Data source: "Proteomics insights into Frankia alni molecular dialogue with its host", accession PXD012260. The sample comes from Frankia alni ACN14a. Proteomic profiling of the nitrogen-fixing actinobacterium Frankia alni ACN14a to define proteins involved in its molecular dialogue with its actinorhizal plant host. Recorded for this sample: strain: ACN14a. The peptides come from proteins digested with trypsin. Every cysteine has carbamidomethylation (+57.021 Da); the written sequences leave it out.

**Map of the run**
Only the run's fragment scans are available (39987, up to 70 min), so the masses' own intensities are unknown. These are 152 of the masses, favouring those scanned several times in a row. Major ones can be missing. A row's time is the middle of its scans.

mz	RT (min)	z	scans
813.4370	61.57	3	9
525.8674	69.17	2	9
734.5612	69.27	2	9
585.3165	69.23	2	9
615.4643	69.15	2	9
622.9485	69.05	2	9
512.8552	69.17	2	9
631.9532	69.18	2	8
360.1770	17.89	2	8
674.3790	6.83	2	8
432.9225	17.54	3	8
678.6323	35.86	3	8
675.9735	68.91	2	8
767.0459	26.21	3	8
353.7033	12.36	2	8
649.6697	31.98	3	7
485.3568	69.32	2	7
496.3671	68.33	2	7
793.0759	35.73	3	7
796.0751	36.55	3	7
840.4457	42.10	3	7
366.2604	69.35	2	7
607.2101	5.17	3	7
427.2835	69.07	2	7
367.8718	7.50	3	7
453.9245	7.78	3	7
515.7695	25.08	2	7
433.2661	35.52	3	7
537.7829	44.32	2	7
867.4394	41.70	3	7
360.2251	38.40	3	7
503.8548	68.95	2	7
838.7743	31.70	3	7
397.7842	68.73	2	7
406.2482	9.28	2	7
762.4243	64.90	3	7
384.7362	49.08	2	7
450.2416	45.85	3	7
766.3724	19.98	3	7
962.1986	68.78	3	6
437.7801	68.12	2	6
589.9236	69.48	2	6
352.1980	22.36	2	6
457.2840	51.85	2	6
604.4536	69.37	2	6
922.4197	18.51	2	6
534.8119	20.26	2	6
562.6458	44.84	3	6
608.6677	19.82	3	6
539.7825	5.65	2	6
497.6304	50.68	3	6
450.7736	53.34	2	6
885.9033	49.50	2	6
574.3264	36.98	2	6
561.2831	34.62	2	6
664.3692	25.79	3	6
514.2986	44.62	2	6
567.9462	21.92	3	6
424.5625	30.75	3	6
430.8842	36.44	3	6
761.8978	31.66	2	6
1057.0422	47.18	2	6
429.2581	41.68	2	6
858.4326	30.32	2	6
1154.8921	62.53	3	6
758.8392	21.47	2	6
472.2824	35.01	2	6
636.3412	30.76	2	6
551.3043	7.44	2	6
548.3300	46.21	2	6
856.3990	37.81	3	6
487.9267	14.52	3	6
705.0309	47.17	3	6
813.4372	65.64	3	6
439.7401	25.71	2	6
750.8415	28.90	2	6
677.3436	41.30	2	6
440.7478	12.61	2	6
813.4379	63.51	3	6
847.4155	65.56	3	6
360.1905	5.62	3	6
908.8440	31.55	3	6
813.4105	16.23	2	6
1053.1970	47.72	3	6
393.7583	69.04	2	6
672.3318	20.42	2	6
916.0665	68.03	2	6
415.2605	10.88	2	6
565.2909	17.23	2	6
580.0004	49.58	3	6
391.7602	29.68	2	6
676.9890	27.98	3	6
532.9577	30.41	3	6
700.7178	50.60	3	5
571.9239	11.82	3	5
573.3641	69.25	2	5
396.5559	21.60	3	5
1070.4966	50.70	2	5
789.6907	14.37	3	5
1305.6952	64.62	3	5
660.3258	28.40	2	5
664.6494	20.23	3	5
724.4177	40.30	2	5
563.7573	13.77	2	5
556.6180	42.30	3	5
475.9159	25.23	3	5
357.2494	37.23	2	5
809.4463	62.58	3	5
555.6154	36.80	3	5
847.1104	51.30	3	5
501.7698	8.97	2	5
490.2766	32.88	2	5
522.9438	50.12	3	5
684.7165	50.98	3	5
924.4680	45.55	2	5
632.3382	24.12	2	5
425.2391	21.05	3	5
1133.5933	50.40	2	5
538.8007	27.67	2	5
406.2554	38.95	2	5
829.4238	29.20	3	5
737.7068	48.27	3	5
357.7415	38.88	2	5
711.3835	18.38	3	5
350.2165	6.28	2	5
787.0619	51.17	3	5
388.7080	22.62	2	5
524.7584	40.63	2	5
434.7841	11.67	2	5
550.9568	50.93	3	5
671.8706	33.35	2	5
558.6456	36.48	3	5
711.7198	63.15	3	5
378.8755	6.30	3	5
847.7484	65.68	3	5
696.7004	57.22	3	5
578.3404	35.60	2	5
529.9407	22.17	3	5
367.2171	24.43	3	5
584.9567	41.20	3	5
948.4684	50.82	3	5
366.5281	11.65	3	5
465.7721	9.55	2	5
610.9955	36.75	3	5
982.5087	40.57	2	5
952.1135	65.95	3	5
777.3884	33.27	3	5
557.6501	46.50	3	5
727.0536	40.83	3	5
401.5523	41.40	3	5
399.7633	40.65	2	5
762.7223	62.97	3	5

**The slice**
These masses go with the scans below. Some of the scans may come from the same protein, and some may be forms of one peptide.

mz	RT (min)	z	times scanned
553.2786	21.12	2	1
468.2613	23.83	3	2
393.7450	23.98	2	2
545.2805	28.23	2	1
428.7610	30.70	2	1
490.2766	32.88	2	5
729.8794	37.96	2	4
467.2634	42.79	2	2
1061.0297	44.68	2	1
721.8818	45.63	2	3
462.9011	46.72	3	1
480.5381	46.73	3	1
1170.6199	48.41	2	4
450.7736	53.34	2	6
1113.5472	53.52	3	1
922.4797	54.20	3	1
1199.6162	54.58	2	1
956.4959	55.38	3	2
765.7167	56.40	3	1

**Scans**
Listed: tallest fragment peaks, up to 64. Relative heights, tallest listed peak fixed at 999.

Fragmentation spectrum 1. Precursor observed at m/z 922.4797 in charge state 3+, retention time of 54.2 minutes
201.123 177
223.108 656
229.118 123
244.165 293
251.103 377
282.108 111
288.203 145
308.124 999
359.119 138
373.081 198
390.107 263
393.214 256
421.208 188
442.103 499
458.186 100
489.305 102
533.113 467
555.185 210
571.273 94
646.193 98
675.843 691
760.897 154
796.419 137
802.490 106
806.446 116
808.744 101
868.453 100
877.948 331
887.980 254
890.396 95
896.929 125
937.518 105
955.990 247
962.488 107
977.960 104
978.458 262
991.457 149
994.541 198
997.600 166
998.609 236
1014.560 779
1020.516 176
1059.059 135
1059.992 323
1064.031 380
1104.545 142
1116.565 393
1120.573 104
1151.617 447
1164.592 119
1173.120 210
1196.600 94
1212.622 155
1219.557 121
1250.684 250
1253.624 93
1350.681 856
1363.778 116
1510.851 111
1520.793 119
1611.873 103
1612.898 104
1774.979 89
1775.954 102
Rank 1: SYGLLDENVYTFIVHPDANKTQIK [firm]
Peak labels: 201.123 = int LD-CO, 223.108 = a2, 229.118 = int LD, 251.103 = b2, 308.124 = b3, 359.119 = int DEN, 393.214 = a4, 421.208 = b4, 458.186 = int DENV, 489.305 = y4, 802.490 = y7, 806.446 = y14++, 887.980 = y15++, 937.518 = y16++, 991.457 = b9, 994.541 = y17++, 1014.560 = y9, 1059.059 = y18++, 1116.565 = y19++, 1151.617 = y10, 1164.592 = y20-NH3++, 1173.120 = y20++, 1250.684 = y11, 1253.624 = b22++, 1363.778 = y12, 1510.851 = y13, 1611.873 = y14, 1774.979 = y15

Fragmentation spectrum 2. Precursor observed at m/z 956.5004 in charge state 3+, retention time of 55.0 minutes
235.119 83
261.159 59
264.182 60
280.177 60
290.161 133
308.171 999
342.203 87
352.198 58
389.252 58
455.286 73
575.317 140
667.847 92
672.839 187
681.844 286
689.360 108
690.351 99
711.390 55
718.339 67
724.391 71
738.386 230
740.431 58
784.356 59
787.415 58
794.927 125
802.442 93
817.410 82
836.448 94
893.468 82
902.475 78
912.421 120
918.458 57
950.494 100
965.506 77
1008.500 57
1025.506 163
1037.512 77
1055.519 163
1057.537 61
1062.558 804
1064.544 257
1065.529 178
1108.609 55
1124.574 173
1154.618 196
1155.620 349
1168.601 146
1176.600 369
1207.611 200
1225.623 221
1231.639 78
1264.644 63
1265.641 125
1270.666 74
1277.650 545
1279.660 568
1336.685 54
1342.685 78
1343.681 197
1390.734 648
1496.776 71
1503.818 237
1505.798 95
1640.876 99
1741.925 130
Rank 1: LGHPSEYGALVTHILTNPYLNGETIR via the M+2 peak [firm]
Peak labels: 235.119 = int HP, 280.177 = a3, 290.161 = b3-H2O, 308.171 = b3, 352.198 = int THI, 389.252 = y3, 575.317 = y5, 672.839 = b13-H2O++, 681.844 = b13++, 689.360 = y6, 738.386 = b14++, 784.356 = b7, 794.927 = b15++, 802.442 = y7, 836.448 = b16-H2O++, 893.468 = b17-H2O++, 902.475 = b17++, 912.421 = b9, 965.506 = y8, 1025.506 = b10, 1062.558 = y9, 1124.574 = b11, 1176.600 = y10, 1207.611 = b12-H2O, 1225.623 = b12, 1270.666 = y23-H2O++, 1277.650 = y11, 1279.660 = y23++, 1390.734 = y12, 1503.818 = y13, 1640.876 = y14, 1741.925 = y15

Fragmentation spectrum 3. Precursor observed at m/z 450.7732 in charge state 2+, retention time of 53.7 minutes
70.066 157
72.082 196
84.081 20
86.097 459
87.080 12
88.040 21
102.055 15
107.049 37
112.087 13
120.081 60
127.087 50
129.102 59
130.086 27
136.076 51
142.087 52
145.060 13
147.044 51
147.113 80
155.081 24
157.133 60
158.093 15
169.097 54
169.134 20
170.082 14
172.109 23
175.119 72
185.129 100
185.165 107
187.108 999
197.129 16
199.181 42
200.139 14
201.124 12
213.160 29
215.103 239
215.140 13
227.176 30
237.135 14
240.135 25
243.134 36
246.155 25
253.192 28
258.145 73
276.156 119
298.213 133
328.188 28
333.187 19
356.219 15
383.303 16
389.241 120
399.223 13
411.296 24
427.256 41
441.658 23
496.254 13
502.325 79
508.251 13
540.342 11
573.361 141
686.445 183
Rank 1: DVLAIIEK [firm]
Peak labels: 72.082 = immonium V, 84.081 = immonium K-NH3, 86.097 = immonium L/I, 88.040 = a1, 102.055 = immonium E, 129.102 = y1-H2O, 130.086 = y1-NH3, 147.113 = y1, 157.133 = int LA-CO, 185.129 = int LA, 185.165 = int VL-CO, 187.108 = a2, 199.181 = int II-CO, 213.160 = int VL, 215.103 = b2, 215.140 = int IE-CO, 227.176 = int II, 243.134 = int IE, 258.145 = y2-H2O, 276.156 = y2, 298.213 = int LAI, 328.188 = b3, 356.219 = int IIE, 389.241 = y3, 399.223 = b4, 411.296 = int LAII, 427.256 = int AIIE, 502.325 = y4, 573.361 = y5, 686.445 = y6

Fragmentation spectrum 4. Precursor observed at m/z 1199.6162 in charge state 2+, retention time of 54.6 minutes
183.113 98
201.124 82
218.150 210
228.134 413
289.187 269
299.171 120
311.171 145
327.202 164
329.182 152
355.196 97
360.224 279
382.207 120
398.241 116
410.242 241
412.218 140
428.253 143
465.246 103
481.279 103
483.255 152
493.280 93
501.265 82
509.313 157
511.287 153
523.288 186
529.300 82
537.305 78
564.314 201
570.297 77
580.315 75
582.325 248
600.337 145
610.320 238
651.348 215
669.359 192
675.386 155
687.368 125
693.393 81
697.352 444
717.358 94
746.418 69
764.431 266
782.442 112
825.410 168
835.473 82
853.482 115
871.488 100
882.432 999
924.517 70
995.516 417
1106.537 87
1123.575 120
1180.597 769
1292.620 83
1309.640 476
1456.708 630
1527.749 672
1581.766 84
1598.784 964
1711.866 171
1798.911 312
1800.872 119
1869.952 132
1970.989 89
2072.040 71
Rank 1: GAVVTTASIAAFEGQIGQSSYAAAK [firm]
Peak labels: 201.124 = y2-NH3, 218.150 = y2, 228.134 = b3, 289.187 = y3, 299.171 = int GQI, 327.202 = b4, 360.224 = y4, 410.242 = b5-H2O, 428.253 = b5, 511.287 = b6-H2O, 523.288 = y5, 529.300 = b6, 582.325 = b7-H2O, 600.337 = b7, 610.320 = y6, 669.359 = b8-H2O, 687.368 = b8, 697.352 = y7, 782.442 = b9-H2O, 825.410 = y8, 853.482 = b10-H2O, 871.488 = b10, 882.432 = y9, 924.517 = b11-H2O, 995.516 = y10, 1123.575 = y11, 1180.597 = y12, 1292.620 = y13-NH3, 1309.640 = y13, 1456.708 = y14, 1527.749 = y15, 1581.766 = y16-NH3, 1598.784 = y16, 1711.866 = y17, 1798.911 = y18, 1869.952 = y19, 1970.989 = y20, 2072.040 = y21

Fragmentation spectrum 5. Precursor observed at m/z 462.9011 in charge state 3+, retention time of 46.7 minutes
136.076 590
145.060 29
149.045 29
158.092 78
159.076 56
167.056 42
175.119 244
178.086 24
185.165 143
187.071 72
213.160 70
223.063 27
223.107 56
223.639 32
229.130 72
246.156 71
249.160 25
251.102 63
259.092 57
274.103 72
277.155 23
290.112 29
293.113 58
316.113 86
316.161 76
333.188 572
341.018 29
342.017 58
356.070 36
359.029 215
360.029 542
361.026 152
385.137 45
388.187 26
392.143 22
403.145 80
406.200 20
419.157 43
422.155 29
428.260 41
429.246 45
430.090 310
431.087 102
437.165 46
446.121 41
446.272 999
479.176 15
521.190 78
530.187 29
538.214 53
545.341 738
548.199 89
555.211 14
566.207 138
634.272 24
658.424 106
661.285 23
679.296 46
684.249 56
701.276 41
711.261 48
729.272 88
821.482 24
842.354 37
Rank 1: YSGEEYLVLSAR [firm]
Peak labels: 136.076 = immonium Y, 145.060 = int SG, 158.092 = y1-NH3, 159.076 = int SA, 175.119 = y1, 185.165 = int LV-CO, 187.071 = int GE, 213.160 = int LV, 223.107 = a2, 223.639 = y4++, 229.130 = y2-NH3, 246.156 = y2, 249.160 = int YL-CO, 251.102 = b2, 259.092 = int EE, 274.103 = int SGE, 277.155 = int YL, 290.112 = b3-H2O, 293.113 = int EY, 316.113 = int GEE, 316.161 = y3-NH3, 333.188 = y3, 388.187 = int EYL-H2O, 403.145 = int SGEE, 406.200 = int EYL, 419.157 = b4-H2O, 422.155 = int EEY, 428.260 = y4-H2O, 429.246 = y4-NH3, 437.165 = b4, 446.272 = y4, 479.176 = int GEEY, 538.214 = a5, 545.341 = y5, 548.199 = b5-H2O, 566.207 = b5, 658.424 = y6, 701.276 = a6, 711.261 = b6-H2O, 729.272 = b6, 821.482 = y7, 842.354 = b7

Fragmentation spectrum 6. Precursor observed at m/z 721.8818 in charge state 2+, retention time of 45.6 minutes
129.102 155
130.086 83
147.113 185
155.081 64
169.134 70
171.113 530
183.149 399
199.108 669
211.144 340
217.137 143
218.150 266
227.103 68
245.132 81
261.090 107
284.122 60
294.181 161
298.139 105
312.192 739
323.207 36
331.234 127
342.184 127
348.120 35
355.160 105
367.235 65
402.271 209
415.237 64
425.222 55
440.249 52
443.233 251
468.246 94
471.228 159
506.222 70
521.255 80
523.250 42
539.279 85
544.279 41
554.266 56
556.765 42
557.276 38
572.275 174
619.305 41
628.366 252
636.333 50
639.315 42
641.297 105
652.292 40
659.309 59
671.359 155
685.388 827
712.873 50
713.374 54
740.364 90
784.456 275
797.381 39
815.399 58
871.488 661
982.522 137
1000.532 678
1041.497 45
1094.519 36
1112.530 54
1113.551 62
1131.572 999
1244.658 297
Rank 1: TPIMESVGPEALAK [firm]
Peak labels: 129.102 = y1-H2O, 130.086 = y1-NH3, 147.113 = y1, 155.081 = int GP, 171.113 = a2, 183.149 = int PI-CO, 199.108 = b2, 211.144 = int PI, 217.137 = int IM-CO, 218.150 = y2, 227.103 = int PE, 245.132 = int IM, 261.090 = int ME, 284.122 = int GPE, 294.181 = b3-H2O, 298.139 = int PEA, 312.192 = b3, 331.234 = y3, 342.184 = int PIM, 348.120 = int MES, 355.160 = int GPEA, 402.271 = y4, 415.237 = a4, 425.222 = b4-H2O, 443.233 = b4, 471.228 = int PIME, 544.279 = a5, 554.266 = b5-H2O, 572.275 = b5, 628.366 = y6, 641.297 = b6-H2O, 659.309 = b6, 671.359 = y13++, 685.388 = y7, 712.873 = precursor-H2O++, 713.374 = precursor-NH3++, 740.364 = b7-H2O, 784.456 = y8, 797.381 = b8-H2O, 815.399 = b8, 871.488 = y9, 982.522 = y10-H2O, 1000.532 = y10, 1041.497 = b10, 1094.519 = b11-H2O, 1112.530 = b11, 1131.572 = y11, 1244.658 = y12

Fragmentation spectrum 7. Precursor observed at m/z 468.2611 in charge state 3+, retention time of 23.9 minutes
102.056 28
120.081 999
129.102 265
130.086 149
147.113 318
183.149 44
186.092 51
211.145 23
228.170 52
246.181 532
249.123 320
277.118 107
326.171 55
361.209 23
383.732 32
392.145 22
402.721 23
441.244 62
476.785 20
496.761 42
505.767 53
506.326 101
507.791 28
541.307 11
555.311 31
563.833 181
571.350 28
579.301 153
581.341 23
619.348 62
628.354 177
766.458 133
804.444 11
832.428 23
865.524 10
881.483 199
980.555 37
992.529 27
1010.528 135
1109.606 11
Rank 1: FEDGKRVPLDVK [firm]
Peak labels: 102.056 = immonium E, 120.081 = immonium F, 129.102 = y1-H2O, 130.086 = y1-NH3, 147.113 = y1, 183.149 = int PL-CO, 211.145 = int PL, 228.170 = y2-H2O, 246.181 = y2, 249.123 = a2, 277.118 = b2, 326.171 = int PLD, 361.209 = y3, 392.145 = b3, 563.833 = y10++, 571.350 = y5, 579.301 = b10++, 619.348 = y11-H2O++, 628.354 = y11++, 832.428 = b7

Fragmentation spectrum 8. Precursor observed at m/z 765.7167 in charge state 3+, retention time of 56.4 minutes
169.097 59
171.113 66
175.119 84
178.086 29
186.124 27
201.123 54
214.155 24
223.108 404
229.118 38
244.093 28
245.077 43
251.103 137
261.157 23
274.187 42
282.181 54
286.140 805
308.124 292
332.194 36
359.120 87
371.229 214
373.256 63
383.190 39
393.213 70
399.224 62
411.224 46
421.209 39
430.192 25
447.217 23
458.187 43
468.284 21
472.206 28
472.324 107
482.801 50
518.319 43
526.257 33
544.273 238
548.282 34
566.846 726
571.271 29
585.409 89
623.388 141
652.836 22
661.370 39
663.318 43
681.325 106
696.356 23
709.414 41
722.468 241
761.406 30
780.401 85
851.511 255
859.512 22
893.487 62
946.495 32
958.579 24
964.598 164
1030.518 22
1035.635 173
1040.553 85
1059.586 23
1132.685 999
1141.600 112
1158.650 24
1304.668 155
Compared with scan 1, this peptide measures about 470.29 Da lighter. Recurring here: scan 1's b2, b3 and b4. Shifted by that mass: that scan's y7 to 332.194 (y3 here), y9 to 544.273 (y5 here), y11 to 780.401 (y7 here), y12 to 893.487 (y8 here), y13 to 1040.553 (y9 here).
Rank 1: SYGLLDENVYTFIVHPDANK [firm]
Peak labels: 223.108 = a2, 251.103 = b2, 261.157 = y2, 308.124 = b3, 332.194 = y3, 359.120 = int DEN, 393.213 = a4, 399.224 = int GLLD, 421.209 = b4, 430.192 = y4-NH3, 447.217 = y4, 458.187 = int DENV, 472.206 = int LDEN, 526.257 = y5-H2O, 544.273 = y5, 652.836 = y11++, 663.318 = y6-H2O, 780.401 = y7, 893.487 = y8, 1040.553 = y9, 1141.600 = y10, 1304.668 = y11

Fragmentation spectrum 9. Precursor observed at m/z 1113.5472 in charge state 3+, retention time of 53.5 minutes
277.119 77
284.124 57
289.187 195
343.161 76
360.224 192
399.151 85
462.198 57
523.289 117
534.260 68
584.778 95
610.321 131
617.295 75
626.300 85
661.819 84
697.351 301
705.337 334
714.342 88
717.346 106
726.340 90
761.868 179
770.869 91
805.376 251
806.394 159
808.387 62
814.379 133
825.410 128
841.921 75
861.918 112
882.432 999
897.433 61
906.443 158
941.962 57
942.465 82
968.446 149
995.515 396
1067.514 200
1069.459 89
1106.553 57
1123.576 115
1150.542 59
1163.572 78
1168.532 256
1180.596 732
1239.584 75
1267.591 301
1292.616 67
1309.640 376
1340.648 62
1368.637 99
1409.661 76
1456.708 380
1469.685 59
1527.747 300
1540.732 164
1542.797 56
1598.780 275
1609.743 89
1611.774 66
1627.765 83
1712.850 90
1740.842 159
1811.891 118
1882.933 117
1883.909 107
Compared with scan 4, this peptide measures about 940.40 Da heavier. The peaks in common include scan 4's y9, y10, y11, y12, y13, y14, y15 and y16. Shifted by that mass: that scan's b3 to 1168.532 (b12 here), b4 to 1267.591 (b13 here), b5 to 1368.637 (b14 here), b6 to 1469.685 (b15 here), b7 to 1540.732 (b16 here).
Rank 1: AEPGEDGERGAVVTTASIAAFEGQIGQSSYAAAK [firm]
Peak labels: 277.119 = int FE, 284.124 = int EPG, 289.187 = y3, 360.224 = y4, 399.151 = int PGED, 462.198 = b9-H2O++, 523.289 = y5, 610.321 = y6, 697.351 = y7, 726.340 = b15-H2O++, 761.868 = b16-H2O++, 770.869 = b16++, 805.376 = b17-H2O++, 808.387 = y8-NH3, 814.379 = b17++, 825.410 = y8, 861.918 = b18-H2O++, 882.432 = y9, 897.433 = b19-H2O++, 906.443 = b19++, 941.962 = b20++, 942.465 = b20++ isotope, 995.515 = y10, 1069.459 = b11, 1106.553 = y11-NH3, 1123.576 = y11, 1163.572 = y12-NH3, 1168.532 = b12, 1180.596 = y12, 1267.591 = b13, 1292.616 = y13-NH3, 1309.640 = y13, 1340.648 = a14, 1368.637 = b14, 1456.708 = y14, 1469.685 = b15, 1527.747 = y15, 1540.732 = b16, 1598.780 = y16, 1609.743 = b17-H2O, 1627.765 = b17, 1712.850 = a18, 1740.842 = b18, 1811.891 = b19, 1882.933 = b20

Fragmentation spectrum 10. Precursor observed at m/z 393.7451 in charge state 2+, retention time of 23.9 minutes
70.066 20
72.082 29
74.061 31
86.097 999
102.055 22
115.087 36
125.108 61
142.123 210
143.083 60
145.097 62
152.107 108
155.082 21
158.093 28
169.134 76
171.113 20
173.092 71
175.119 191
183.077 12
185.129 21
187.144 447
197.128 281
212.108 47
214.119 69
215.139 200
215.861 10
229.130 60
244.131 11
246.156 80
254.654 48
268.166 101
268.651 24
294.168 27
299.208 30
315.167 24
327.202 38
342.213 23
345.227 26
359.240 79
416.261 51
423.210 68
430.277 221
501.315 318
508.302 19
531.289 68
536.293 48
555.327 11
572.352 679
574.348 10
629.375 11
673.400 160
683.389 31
Rank 1: LTAAAIAR [firm]
Peak labels: 74.061 = immonium T, 86.097 = immonium L/I, 115.087 = int AA-CO, 143.083 = int AA, 145.097 = int TA-CO, 155.082 = int TA-H2O, 158.093 = y1-NH3, 173.092 = int TA, 175.119 = y1, 185.129 = int AI, 187.144 = a2, 197.128 = b2-H2O, 214.119 = int AAA, 215.139 = b2, 229.130 = y2-NH3, 244.131 = int TAA, 246.156 = y2, 268.166 = b3-H2O, 315.167 = int TAAA, 327.202 = int AAAI, 342.213 = y3-NH3, 359.240 = y3, 430.277 = y4, 501.315 = y5, 555.327 = y6-NH3, 572.352 = y6, 673.400 = y7
Likely interfering peptide: RHELLDAVAR/3 at m/z 393.89, with 294.168 = b2, 345.227 = y3, 416.261 = y4, 423.210 = b3, 531.289 = y5, 536.293 = b4

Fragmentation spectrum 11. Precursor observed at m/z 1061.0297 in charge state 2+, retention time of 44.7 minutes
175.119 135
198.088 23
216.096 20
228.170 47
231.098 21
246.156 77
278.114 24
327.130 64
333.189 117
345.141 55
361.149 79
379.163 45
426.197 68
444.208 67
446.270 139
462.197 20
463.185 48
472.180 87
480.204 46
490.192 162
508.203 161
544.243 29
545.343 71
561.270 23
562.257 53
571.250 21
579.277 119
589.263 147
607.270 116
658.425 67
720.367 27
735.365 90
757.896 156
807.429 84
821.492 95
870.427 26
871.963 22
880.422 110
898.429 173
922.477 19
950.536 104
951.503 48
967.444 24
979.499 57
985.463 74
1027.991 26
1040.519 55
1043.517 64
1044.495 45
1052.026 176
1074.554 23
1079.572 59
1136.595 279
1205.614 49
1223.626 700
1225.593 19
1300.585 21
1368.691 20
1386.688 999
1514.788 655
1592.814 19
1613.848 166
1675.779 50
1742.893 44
Relative to scan 5, this peptide measures about 734.36 Da heavier. Recurring here: scan 5's y1, y2, y3, y4, y5, y6 and y7. Moved by the same mass: scan 5's b2 to 985.463 (b9 here), b5 to 1300.585 (b12 here).
Rank 1: YGGTEVKYSGEEYLVLSAR [firm]
Peak labels: 175.119 = y1, 198.088 = int GGT-H2O, 216.096 = int GGT, 228.170 = int VK, 231.098 = int TE, 246.156 = y2, 278.114 = b3, 333.189 = y3, 345.141 = int GGTE, 361.149 = b4-H2O, 379.163 = b4, 446.270 = y4, 490.192 = b5-H2O, 508.203 = b5, 545.343 = y5, 579.277 = a6, 589.263 = b6-H2O, 607.270 = b6, 658.425 = y6, 735.365 = b7, 757.896 = y13++, 807.429 = y14++, 821.492 = y7, 871.963 = y15++, 880.422 = b8-H2O, 898.429 = b8, 922.477 = y16++, 950.536 = y8, 967.444 = b9-H2O, 979.499 = y18++, 985.463 = b9, 1052.026 = precursor-H2O++, 1079.572 = y9, 1136.595 = y10, 1205.614 = y11-H2O, 1223.626 = y11, 1300.585 = b12, 1368.691 = y12-H2O, 1386.688 = y12, 1514.788 = y13, 1613.848 = y14, 1675.779 = b15, 1742.893 = y15

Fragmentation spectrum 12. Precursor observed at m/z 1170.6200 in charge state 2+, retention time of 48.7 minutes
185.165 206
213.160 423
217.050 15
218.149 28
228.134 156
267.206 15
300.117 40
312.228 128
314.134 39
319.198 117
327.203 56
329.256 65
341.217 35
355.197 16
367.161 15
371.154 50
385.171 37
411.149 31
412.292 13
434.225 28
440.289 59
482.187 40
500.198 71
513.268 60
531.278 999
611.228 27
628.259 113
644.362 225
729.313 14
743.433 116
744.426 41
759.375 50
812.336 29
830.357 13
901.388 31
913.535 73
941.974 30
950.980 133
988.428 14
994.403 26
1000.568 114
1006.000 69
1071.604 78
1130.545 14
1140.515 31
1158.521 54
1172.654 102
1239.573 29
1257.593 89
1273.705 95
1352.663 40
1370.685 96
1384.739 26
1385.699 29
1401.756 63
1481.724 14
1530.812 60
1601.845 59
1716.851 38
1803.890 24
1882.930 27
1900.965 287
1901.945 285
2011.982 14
Rank 1: IVVQPSDAEQTTASGIVIPDTAK [firm]
Peak labels: 185.165 = a2, 213.160 = b2, 218.149 = y2, 228.134 = int VQ, 300.117 = int PSD, 312.228 = b3, 314.134 = int PDT, 319.198 = y3, 327.203 = int VVQ, 371.154 = int PSDA, 385.171 = int PDTA, 412.292 = a4, 434.225 = y4, 440.289 = b4, 500.198 = int PSDAE, 513.268 = y5-H2O, 531.278 = y5, 628.259 = int PSDAEQ, 644.362 = y6, 743.433 = y7, 913.535 = y9, 941.974 = y19-H2O++, 950.980 = y19++, 1000.568 = y10, 1006.000 = y20-H2O++, 1071.604 = y11, 1172.654 = y12, 1273.705 = y13, 1384.739 = y14-NH3, 1401.756 = y14, 1530.812 = y15, 1601.845 = y16, 1716.851 = y17, 1803.890 = y18, 1882.930 = y19-H2O, 1900.965 = y19, 2011.982 = y20-NH3

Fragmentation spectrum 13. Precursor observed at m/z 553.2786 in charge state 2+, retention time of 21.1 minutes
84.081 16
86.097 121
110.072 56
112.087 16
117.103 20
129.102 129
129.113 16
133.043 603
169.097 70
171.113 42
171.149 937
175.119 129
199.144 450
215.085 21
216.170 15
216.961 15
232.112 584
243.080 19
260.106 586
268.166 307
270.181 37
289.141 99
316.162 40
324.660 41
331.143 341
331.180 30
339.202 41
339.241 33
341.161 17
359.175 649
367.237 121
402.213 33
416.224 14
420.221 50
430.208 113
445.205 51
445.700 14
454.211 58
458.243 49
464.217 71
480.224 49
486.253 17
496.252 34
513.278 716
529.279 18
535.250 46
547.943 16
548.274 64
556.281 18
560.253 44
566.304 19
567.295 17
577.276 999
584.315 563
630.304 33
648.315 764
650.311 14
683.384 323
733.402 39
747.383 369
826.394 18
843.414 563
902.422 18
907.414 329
Rank 1: VVCVAPGTM[Oxidation]R [firm]
Peak labels: 112.087 = immonium R-NH3, 129.113 = immonium R, 133.043 = immonium C(cam), 169.097 = int AP, 171.113 = int VA, 171.149 = a2, 175.119 = y1, 199.144 = b2, 232.112 = int VC-CO, 260.106 = int VC, 268.166 = int VAP, 289.141 = y5++, 324.660 = y6++, 331.143 = int CVA, 331.180 = a3, 341.161 = b3-H2O, 359.175 = b3, 416.224 = y4-CH4SO, 445.205 = y8-H2O++, 445.700 = y8-NH3++, 454.211 = y8++, 458.243 = b4, 480.224 = y4, 513.278 = y5-CH4SO, 529.279 = b5, 560.253 = y5-NH3, 577.276 = y5, 584.315 = y6-CH4SO, 630.304 = y6-H2O, 648.315 = y6, 683.384 = y7-CH4SO, 747.383 = y7, 843.414 = y8-CH4SO, 907.414 = y8

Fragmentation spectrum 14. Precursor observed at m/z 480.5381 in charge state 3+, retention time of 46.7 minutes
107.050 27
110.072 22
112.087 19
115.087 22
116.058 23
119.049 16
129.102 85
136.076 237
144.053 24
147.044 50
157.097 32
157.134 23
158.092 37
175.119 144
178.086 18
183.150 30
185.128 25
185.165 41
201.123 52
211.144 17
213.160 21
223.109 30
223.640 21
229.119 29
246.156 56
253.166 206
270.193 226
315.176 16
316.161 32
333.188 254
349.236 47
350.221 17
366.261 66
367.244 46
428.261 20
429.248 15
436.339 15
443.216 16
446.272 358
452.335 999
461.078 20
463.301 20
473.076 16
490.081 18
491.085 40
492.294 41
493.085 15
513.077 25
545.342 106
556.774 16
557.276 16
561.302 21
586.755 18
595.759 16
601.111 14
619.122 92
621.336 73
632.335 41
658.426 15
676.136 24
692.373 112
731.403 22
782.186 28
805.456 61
Relative to scan 5, the neutral mass is about 52.91 Da heavier. The peaks in common include scan 5's y1, y2, y3, y4, y4++, y5 and y6. Moved by the same mass: that scan's b4 to 490.081, b5 to 619.122, b6 to 782.186.
Rank 1: YSGEEYLVLSAR + an iron(III) ion in place of three protons (+52.911 Da) (site open) [good]
Peak labels: 112.087 = immonium R-NH3, 136.076 = immonium Y, 158.092 = y1-NH3, 175.119 = y1, 223.109 = a2, 223.640 = y4++, 246.156 = y2, 315.176 = y3-H2O, 316.161 = y3-NH3, 333.188 = y3, 428.261 = y4-H2O, 429.248 = y4-NH3, 446.272 = y4, 490.081 = b4, 545.342 = y5, 601.111 = b5-H2O, 619.122 = b5, 658.426 = y6, 782.186 = b6

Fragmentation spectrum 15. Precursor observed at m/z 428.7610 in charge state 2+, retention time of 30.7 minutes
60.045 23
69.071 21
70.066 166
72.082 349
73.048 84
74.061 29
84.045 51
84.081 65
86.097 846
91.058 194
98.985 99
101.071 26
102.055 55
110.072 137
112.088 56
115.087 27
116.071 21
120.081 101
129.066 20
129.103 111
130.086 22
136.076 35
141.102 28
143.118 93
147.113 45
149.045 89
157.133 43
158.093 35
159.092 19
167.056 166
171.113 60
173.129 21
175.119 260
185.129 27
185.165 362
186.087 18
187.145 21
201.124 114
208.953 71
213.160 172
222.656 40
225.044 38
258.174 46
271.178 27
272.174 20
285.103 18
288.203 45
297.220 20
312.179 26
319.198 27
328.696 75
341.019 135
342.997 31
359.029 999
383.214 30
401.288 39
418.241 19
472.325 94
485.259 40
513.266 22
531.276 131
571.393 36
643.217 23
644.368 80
Rank 1: IVIPDTAK [tentative]
Peak labels: 70.066 = immonium P, 72.082 = immonium V, 74.061 = immonium T, 84.081 = immonium K-NH3, 86.097 = immonium L/I, 129.103 = y1-H2O, 130.086 = y1-NH3, 147.113 = y1, 185.165 = a2, 201.124 = y2-NH3, 213.160 = b2, 319.198 = y3, 513.266 = y5-H2O, 531.276 = y5, 644.368 = y6

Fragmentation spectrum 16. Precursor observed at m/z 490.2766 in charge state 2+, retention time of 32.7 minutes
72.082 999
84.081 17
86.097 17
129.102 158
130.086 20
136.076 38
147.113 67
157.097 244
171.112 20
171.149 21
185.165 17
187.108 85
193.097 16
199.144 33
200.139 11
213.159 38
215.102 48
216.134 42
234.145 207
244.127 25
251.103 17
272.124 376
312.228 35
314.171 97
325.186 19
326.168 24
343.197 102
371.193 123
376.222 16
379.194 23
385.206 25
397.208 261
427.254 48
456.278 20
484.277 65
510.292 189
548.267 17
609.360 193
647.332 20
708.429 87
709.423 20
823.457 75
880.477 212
Rank 1: VGDVVLYSK [firm]
Peak labels: 72.082 = immonium V, 84.081 = immonium K-NH3, 86.097 = immonium L/I, 129.102 = a2, 130.086 = y1-NH3, 136.076 = immonium Y, 147.113 = y1, 157.097 = b2, 171.149 = int VV-CO, 185.165 = int VL-CO, 187.108 = int DV-CO, 199.144 = int VV, 213.159 = int VL, 215.102 = int DV, 216.134 = y2-H2O, 234.145 = y2, 244.127 = a3, 251.103 = int YS, 272.124 = b3, 312.228 = int VVL, 314.171 = int DVV, 343.197 = a4, 371.193 = b4, 376.222 = int VLY, 379.194 = y3-H2O, 397.208 = y3, 427.254 = int DVVL, 510.292 = y4, 609.360 = y5, 708.429 = y6, 823.457 = y7, 880.477 = y8

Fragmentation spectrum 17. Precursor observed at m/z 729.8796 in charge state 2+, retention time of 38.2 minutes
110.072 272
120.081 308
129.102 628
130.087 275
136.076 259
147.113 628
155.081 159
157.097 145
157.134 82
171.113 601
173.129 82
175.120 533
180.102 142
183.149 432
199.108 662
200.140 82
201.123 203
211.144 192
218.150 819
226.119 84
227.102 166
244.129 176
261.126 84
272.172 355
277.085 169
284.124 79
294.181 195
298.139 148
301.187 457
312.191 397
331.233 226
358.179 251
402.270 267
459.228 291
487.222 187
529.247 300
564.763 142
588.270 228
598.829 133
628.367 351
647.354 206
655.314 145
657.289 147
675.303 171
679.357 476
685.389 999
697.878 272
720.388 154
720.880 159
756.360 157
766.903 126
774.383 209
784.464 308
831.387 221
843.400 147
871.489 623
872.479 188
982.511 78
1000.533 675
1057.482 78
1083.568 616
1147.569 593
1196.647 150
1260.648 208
Against scan 6, this peptide measures about 16.00 Da heavier. The peaks in common include that scan's y2, y3, y4, y6, y7, y8, y9 and y10. Moved by the same mass: scan 6's b4 to 459.228, b5 to 588.270, b6 to 675.303, b8 to 831.387, b10 to 1057.482.
Rank 1: TPIM[Oxidation]ESVGPEALAK [firm]
Peak labels: 129.102 = y1-H2O, 130.087 = y1-NH3, 147.113 = y1, 155.081 = int GP, 157.097 = int VG, 171.113 = a2, 183.149 = int PI-CO, 199.108 = b2, 200.140 = y2-H2O, 201.123 = y2-NH3, 211.144 = int PI, 218.150 = y2, 226.119 = int SVG-H2O, 227.102 = int PE, 244.129 = int SVG, 261.126 = int IM[Oxidation], 277.085 = int M[Oxidation]E, 284.124 = int GPE, 294.181 = b3-H2O, 298.139 = int PEA, 312.191 = b3, 331.233 = y3, 358.179 = int PIM[Oxidation], 402.270 = y4, 459.228 = b4, 487.222 = int PIM[Oxidation]E, 588.270 = b5, 628.367 = y6, 647.354 = y13-CH4SO++, 657.289 = b6-H2O, 675.303 = b6, 679.357 = y13++, 685.389 = y7, 697.878 = precursor-CH4SO++, 720.880 = precursor-H2O++, 756.360 = b7-H2O, 784.464 = y8, 831.387 = b8, 871.489 = y9, 982.511 = y10-H2O, 1000.533 = y10, 1057.482 = b10, 1083.568 = y11-CH4SO, 1147.569 = y11, 1196.647 = y12-CH4SO, 1260.648 = y12

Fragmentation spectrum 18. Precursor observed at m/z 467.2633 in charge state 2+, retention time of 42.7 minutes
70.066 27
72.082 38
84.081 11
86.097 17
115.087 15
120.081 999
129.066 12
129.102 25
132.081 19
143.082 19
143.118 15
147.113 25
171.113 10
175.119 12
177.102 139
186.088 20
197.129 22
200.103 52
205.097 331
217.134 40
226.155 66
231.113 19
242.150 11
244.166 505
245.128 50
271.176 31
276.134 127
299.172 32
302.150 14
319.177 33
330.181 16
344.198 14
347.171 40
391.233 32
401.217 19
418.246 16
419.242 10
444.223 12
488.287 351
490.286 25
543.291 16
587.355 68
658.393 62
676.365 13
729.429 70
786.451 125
Rank 1: FGAAVPFPK [firm]
Peak labels: 70.066 = immonium P, 72.082 = immonium V, 84.081 = immonium K-NH3, 115.087 = int AA-CO, 120.081 = immonium F, 129.066 = int GA, 129.102 = y1-H2O, 143.082 = int AA, 143.118 = int AV-CO, 147.113 = y1, 171.113 = int AV, 177.102 = a2, 197.129 = int VP, 200.103 = int GAA, 205.097 = b2, 217.134 = int PF-CO, 226.155 = y2-H2O, 242.150 = int AAV, 244.166 = y2, 245.128 = int PF, 276.134 = b3, 299.172 = int GAAV, 319.177 = a4, 344.198 = int VPF, 347.171 = b4, 391.233 = y3, 488.287 = y4, 543.291 = b6, 587.355 = y5, 658.393 = y6, 729.429 = y7, 786.451 = y8

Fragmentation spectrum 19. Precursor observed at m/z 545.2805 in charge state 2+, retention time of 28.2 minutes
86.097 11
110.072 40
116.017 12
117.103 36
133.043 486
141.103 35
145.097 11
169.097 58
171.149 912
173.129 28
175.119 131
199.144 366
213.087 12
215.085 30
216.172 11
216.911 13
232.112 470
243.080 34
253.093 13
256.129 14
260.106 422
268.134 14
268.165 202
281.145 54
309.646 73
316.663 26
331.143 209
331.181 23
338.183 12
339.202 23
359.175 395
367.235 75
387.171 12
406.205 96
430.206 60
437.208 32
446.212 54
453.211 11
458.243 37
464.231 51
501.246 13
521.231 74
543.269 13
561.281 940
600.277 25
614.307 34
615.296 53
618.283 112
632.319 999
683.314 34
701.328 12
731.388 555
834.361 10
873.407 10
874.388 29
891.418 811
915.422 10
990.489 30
Compared with scan 13, the neutral mass is about 16.00 Da lighter. Shared peaks include scan 13's b2, b3, b4 and y1. Moved by the same mass, divided by the ion's charge: scan 13's y4 to 464.231, y5 to 561.281, y5++ to 281.145, y6 to 632.319, y6++ to 316.663.
Rank 1: VVCVAPGTMR [firm]
Peak labels: 133.043 = immonium C(cam), 141.103 = int AP-CO, 169.097 = int AP, 171.149 = a2, 175.119 = y1, 199.144 = b2, 232.112 = int VC-CO, 256.129 = int PGT, 260.106 = int VC, 268.165 = int VAP, 281.145 = y5++, 316.663 = y6++, 331.143 = int CVA, 331.181 = a3, 359.175 = b3, 387.171 = int PGTM, 437.208 = y8-H2O++, 446.212 = y8++, 458.243 = b4, 464.231 = y4, 543.269 = y5-H2O, 561.281 = y5, 614.307 = y6-H2O, 615.296 = y6-NH3, 632.319 = y6, 731.388 = y7, 873.407 = y8-H2O, 874.388 = y8-NH3, 891.418 = y8, 990.489 = y9
Likely interfering peptide: TVHDFTVDTPDGSSR/3 at m/z 545.25, with 338.183 = b3, 406.205 = y4, 453.211 = b4, 521.231 = y5, 600.277 = b5, 618.283 = y6, 701.328 = b6, 834.361 = y8, 915.422 = b8

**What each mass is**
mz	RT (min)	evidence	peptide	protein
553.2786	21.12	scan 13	VVCVAPGTM[Oxidation]R	3-hydroxyacyl-CoA dehydrogenase type II (Short-chain type dehydrogenase/reductase) (Q0RJZ9)
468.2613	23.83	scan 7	FEDGKRVPLDVK	groS
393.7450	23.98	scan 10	LTAAAIAR	3-hydroxyacyl-CoA dehydrogenase type II (Short-chain type dehydrogenase/reductase) (Q0RJZ9)
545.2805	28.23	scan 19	VVCVAPGTMR	3-hydroxyacyl-CoA dehydrogenase type II (Short-chain type dehydrogenase/reductase) (Q0RJZ9)
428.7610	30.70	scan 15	IVIPDTAK (only a guess)	groS, if the peptide is right
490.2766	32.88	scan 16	VGDVVLYSK	groS
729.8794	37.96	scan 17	TPIM[Oxidation]ESVGPEALAK	3-hydroxyacyl-CoA dehydrogenase type II (Short-chain type dehydrogenase/reductase) (Q0RJZ9)
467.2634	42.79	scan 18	FGAAVPFPK	3-hydroxyacyl-CoA dehydrogenase type II (Short-chain type dehydrogenase/reductase) (Q0RJZ9)
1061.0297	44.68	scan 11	YGGTEVKYSGEEYLVLSAR	groS
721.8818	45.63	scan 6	TPIMESVGPEALAK	3-hydroxyacyl-CoA dehydrogenase type II (Short-chain type dehydrogenase/reductase) (Q0RJZ9)
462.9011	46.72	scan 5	YSGEEYLVLSAR	groS
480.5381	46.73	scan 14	YSGEEYLVLSAR and an iron(III) ion in place of three protons (+52.911 Da), position not fixed by the fragments	groS
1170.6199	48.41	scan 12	IVVQPSDAEQTTASGIVIPDTAK	groS
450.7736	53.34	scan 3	DVLAIIEK	groS
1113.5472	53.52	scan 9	AEPGEDGERGAVVTTASIAAFEGQIGQSSYAAAK	3-hydroxyacyl-CoA dehydrogenase type II (Short-chain type dehydrogenase/reductase) (Q0RJZ9)
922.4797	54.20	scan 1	SYGLLDENVYTFIVHPDANKTQIK	rplW
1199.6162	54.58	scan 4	GAVVTTASIAAFEGQIGQSSYAAAK	3-hydroxyacyl-CoA dehydrogenase type II (Short-chain type dehydrogenase/reductase) (Q0RJZ9)
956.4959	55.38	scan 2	LGHPSEYGALVTHILTNPYLNGETIR via the M+2 peak	3-hydroxyacyl-CoA dehydrogenase type II (Short-chain type dehydrogenase/reductase) (Q0RJZ9)
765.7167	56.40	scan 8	SYGLLDENVYTFIVHPDANK	rplW

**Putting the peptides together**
- Scans 1 and 8: 2 peptides of Large ribosomal subunit protein uL23 (rplW, Q0RRR9). These scans cover residues 18-41 of its 98 residues.
- Scans 2, 4, 6, 9, 10, 13, 17, 18 and 19: 7 peptides of 3-hydroxyacyl-CoA dehydrogenase type II (Short-chain type dehydrogenase/reductase) (FRAAL3518, Q0RJZ9). These scans cover residues 125-166, 187-219 and 221-246 of its 256 residues.
- Scans 3, 5, 7, 11, 12, 14 and 16: 6 peptides of Co-chaperonin GroES (groS, Q0RRM0). These scans cover residues 16-38 and 54-101 of its 101 residues. Scan 15 may belong here too.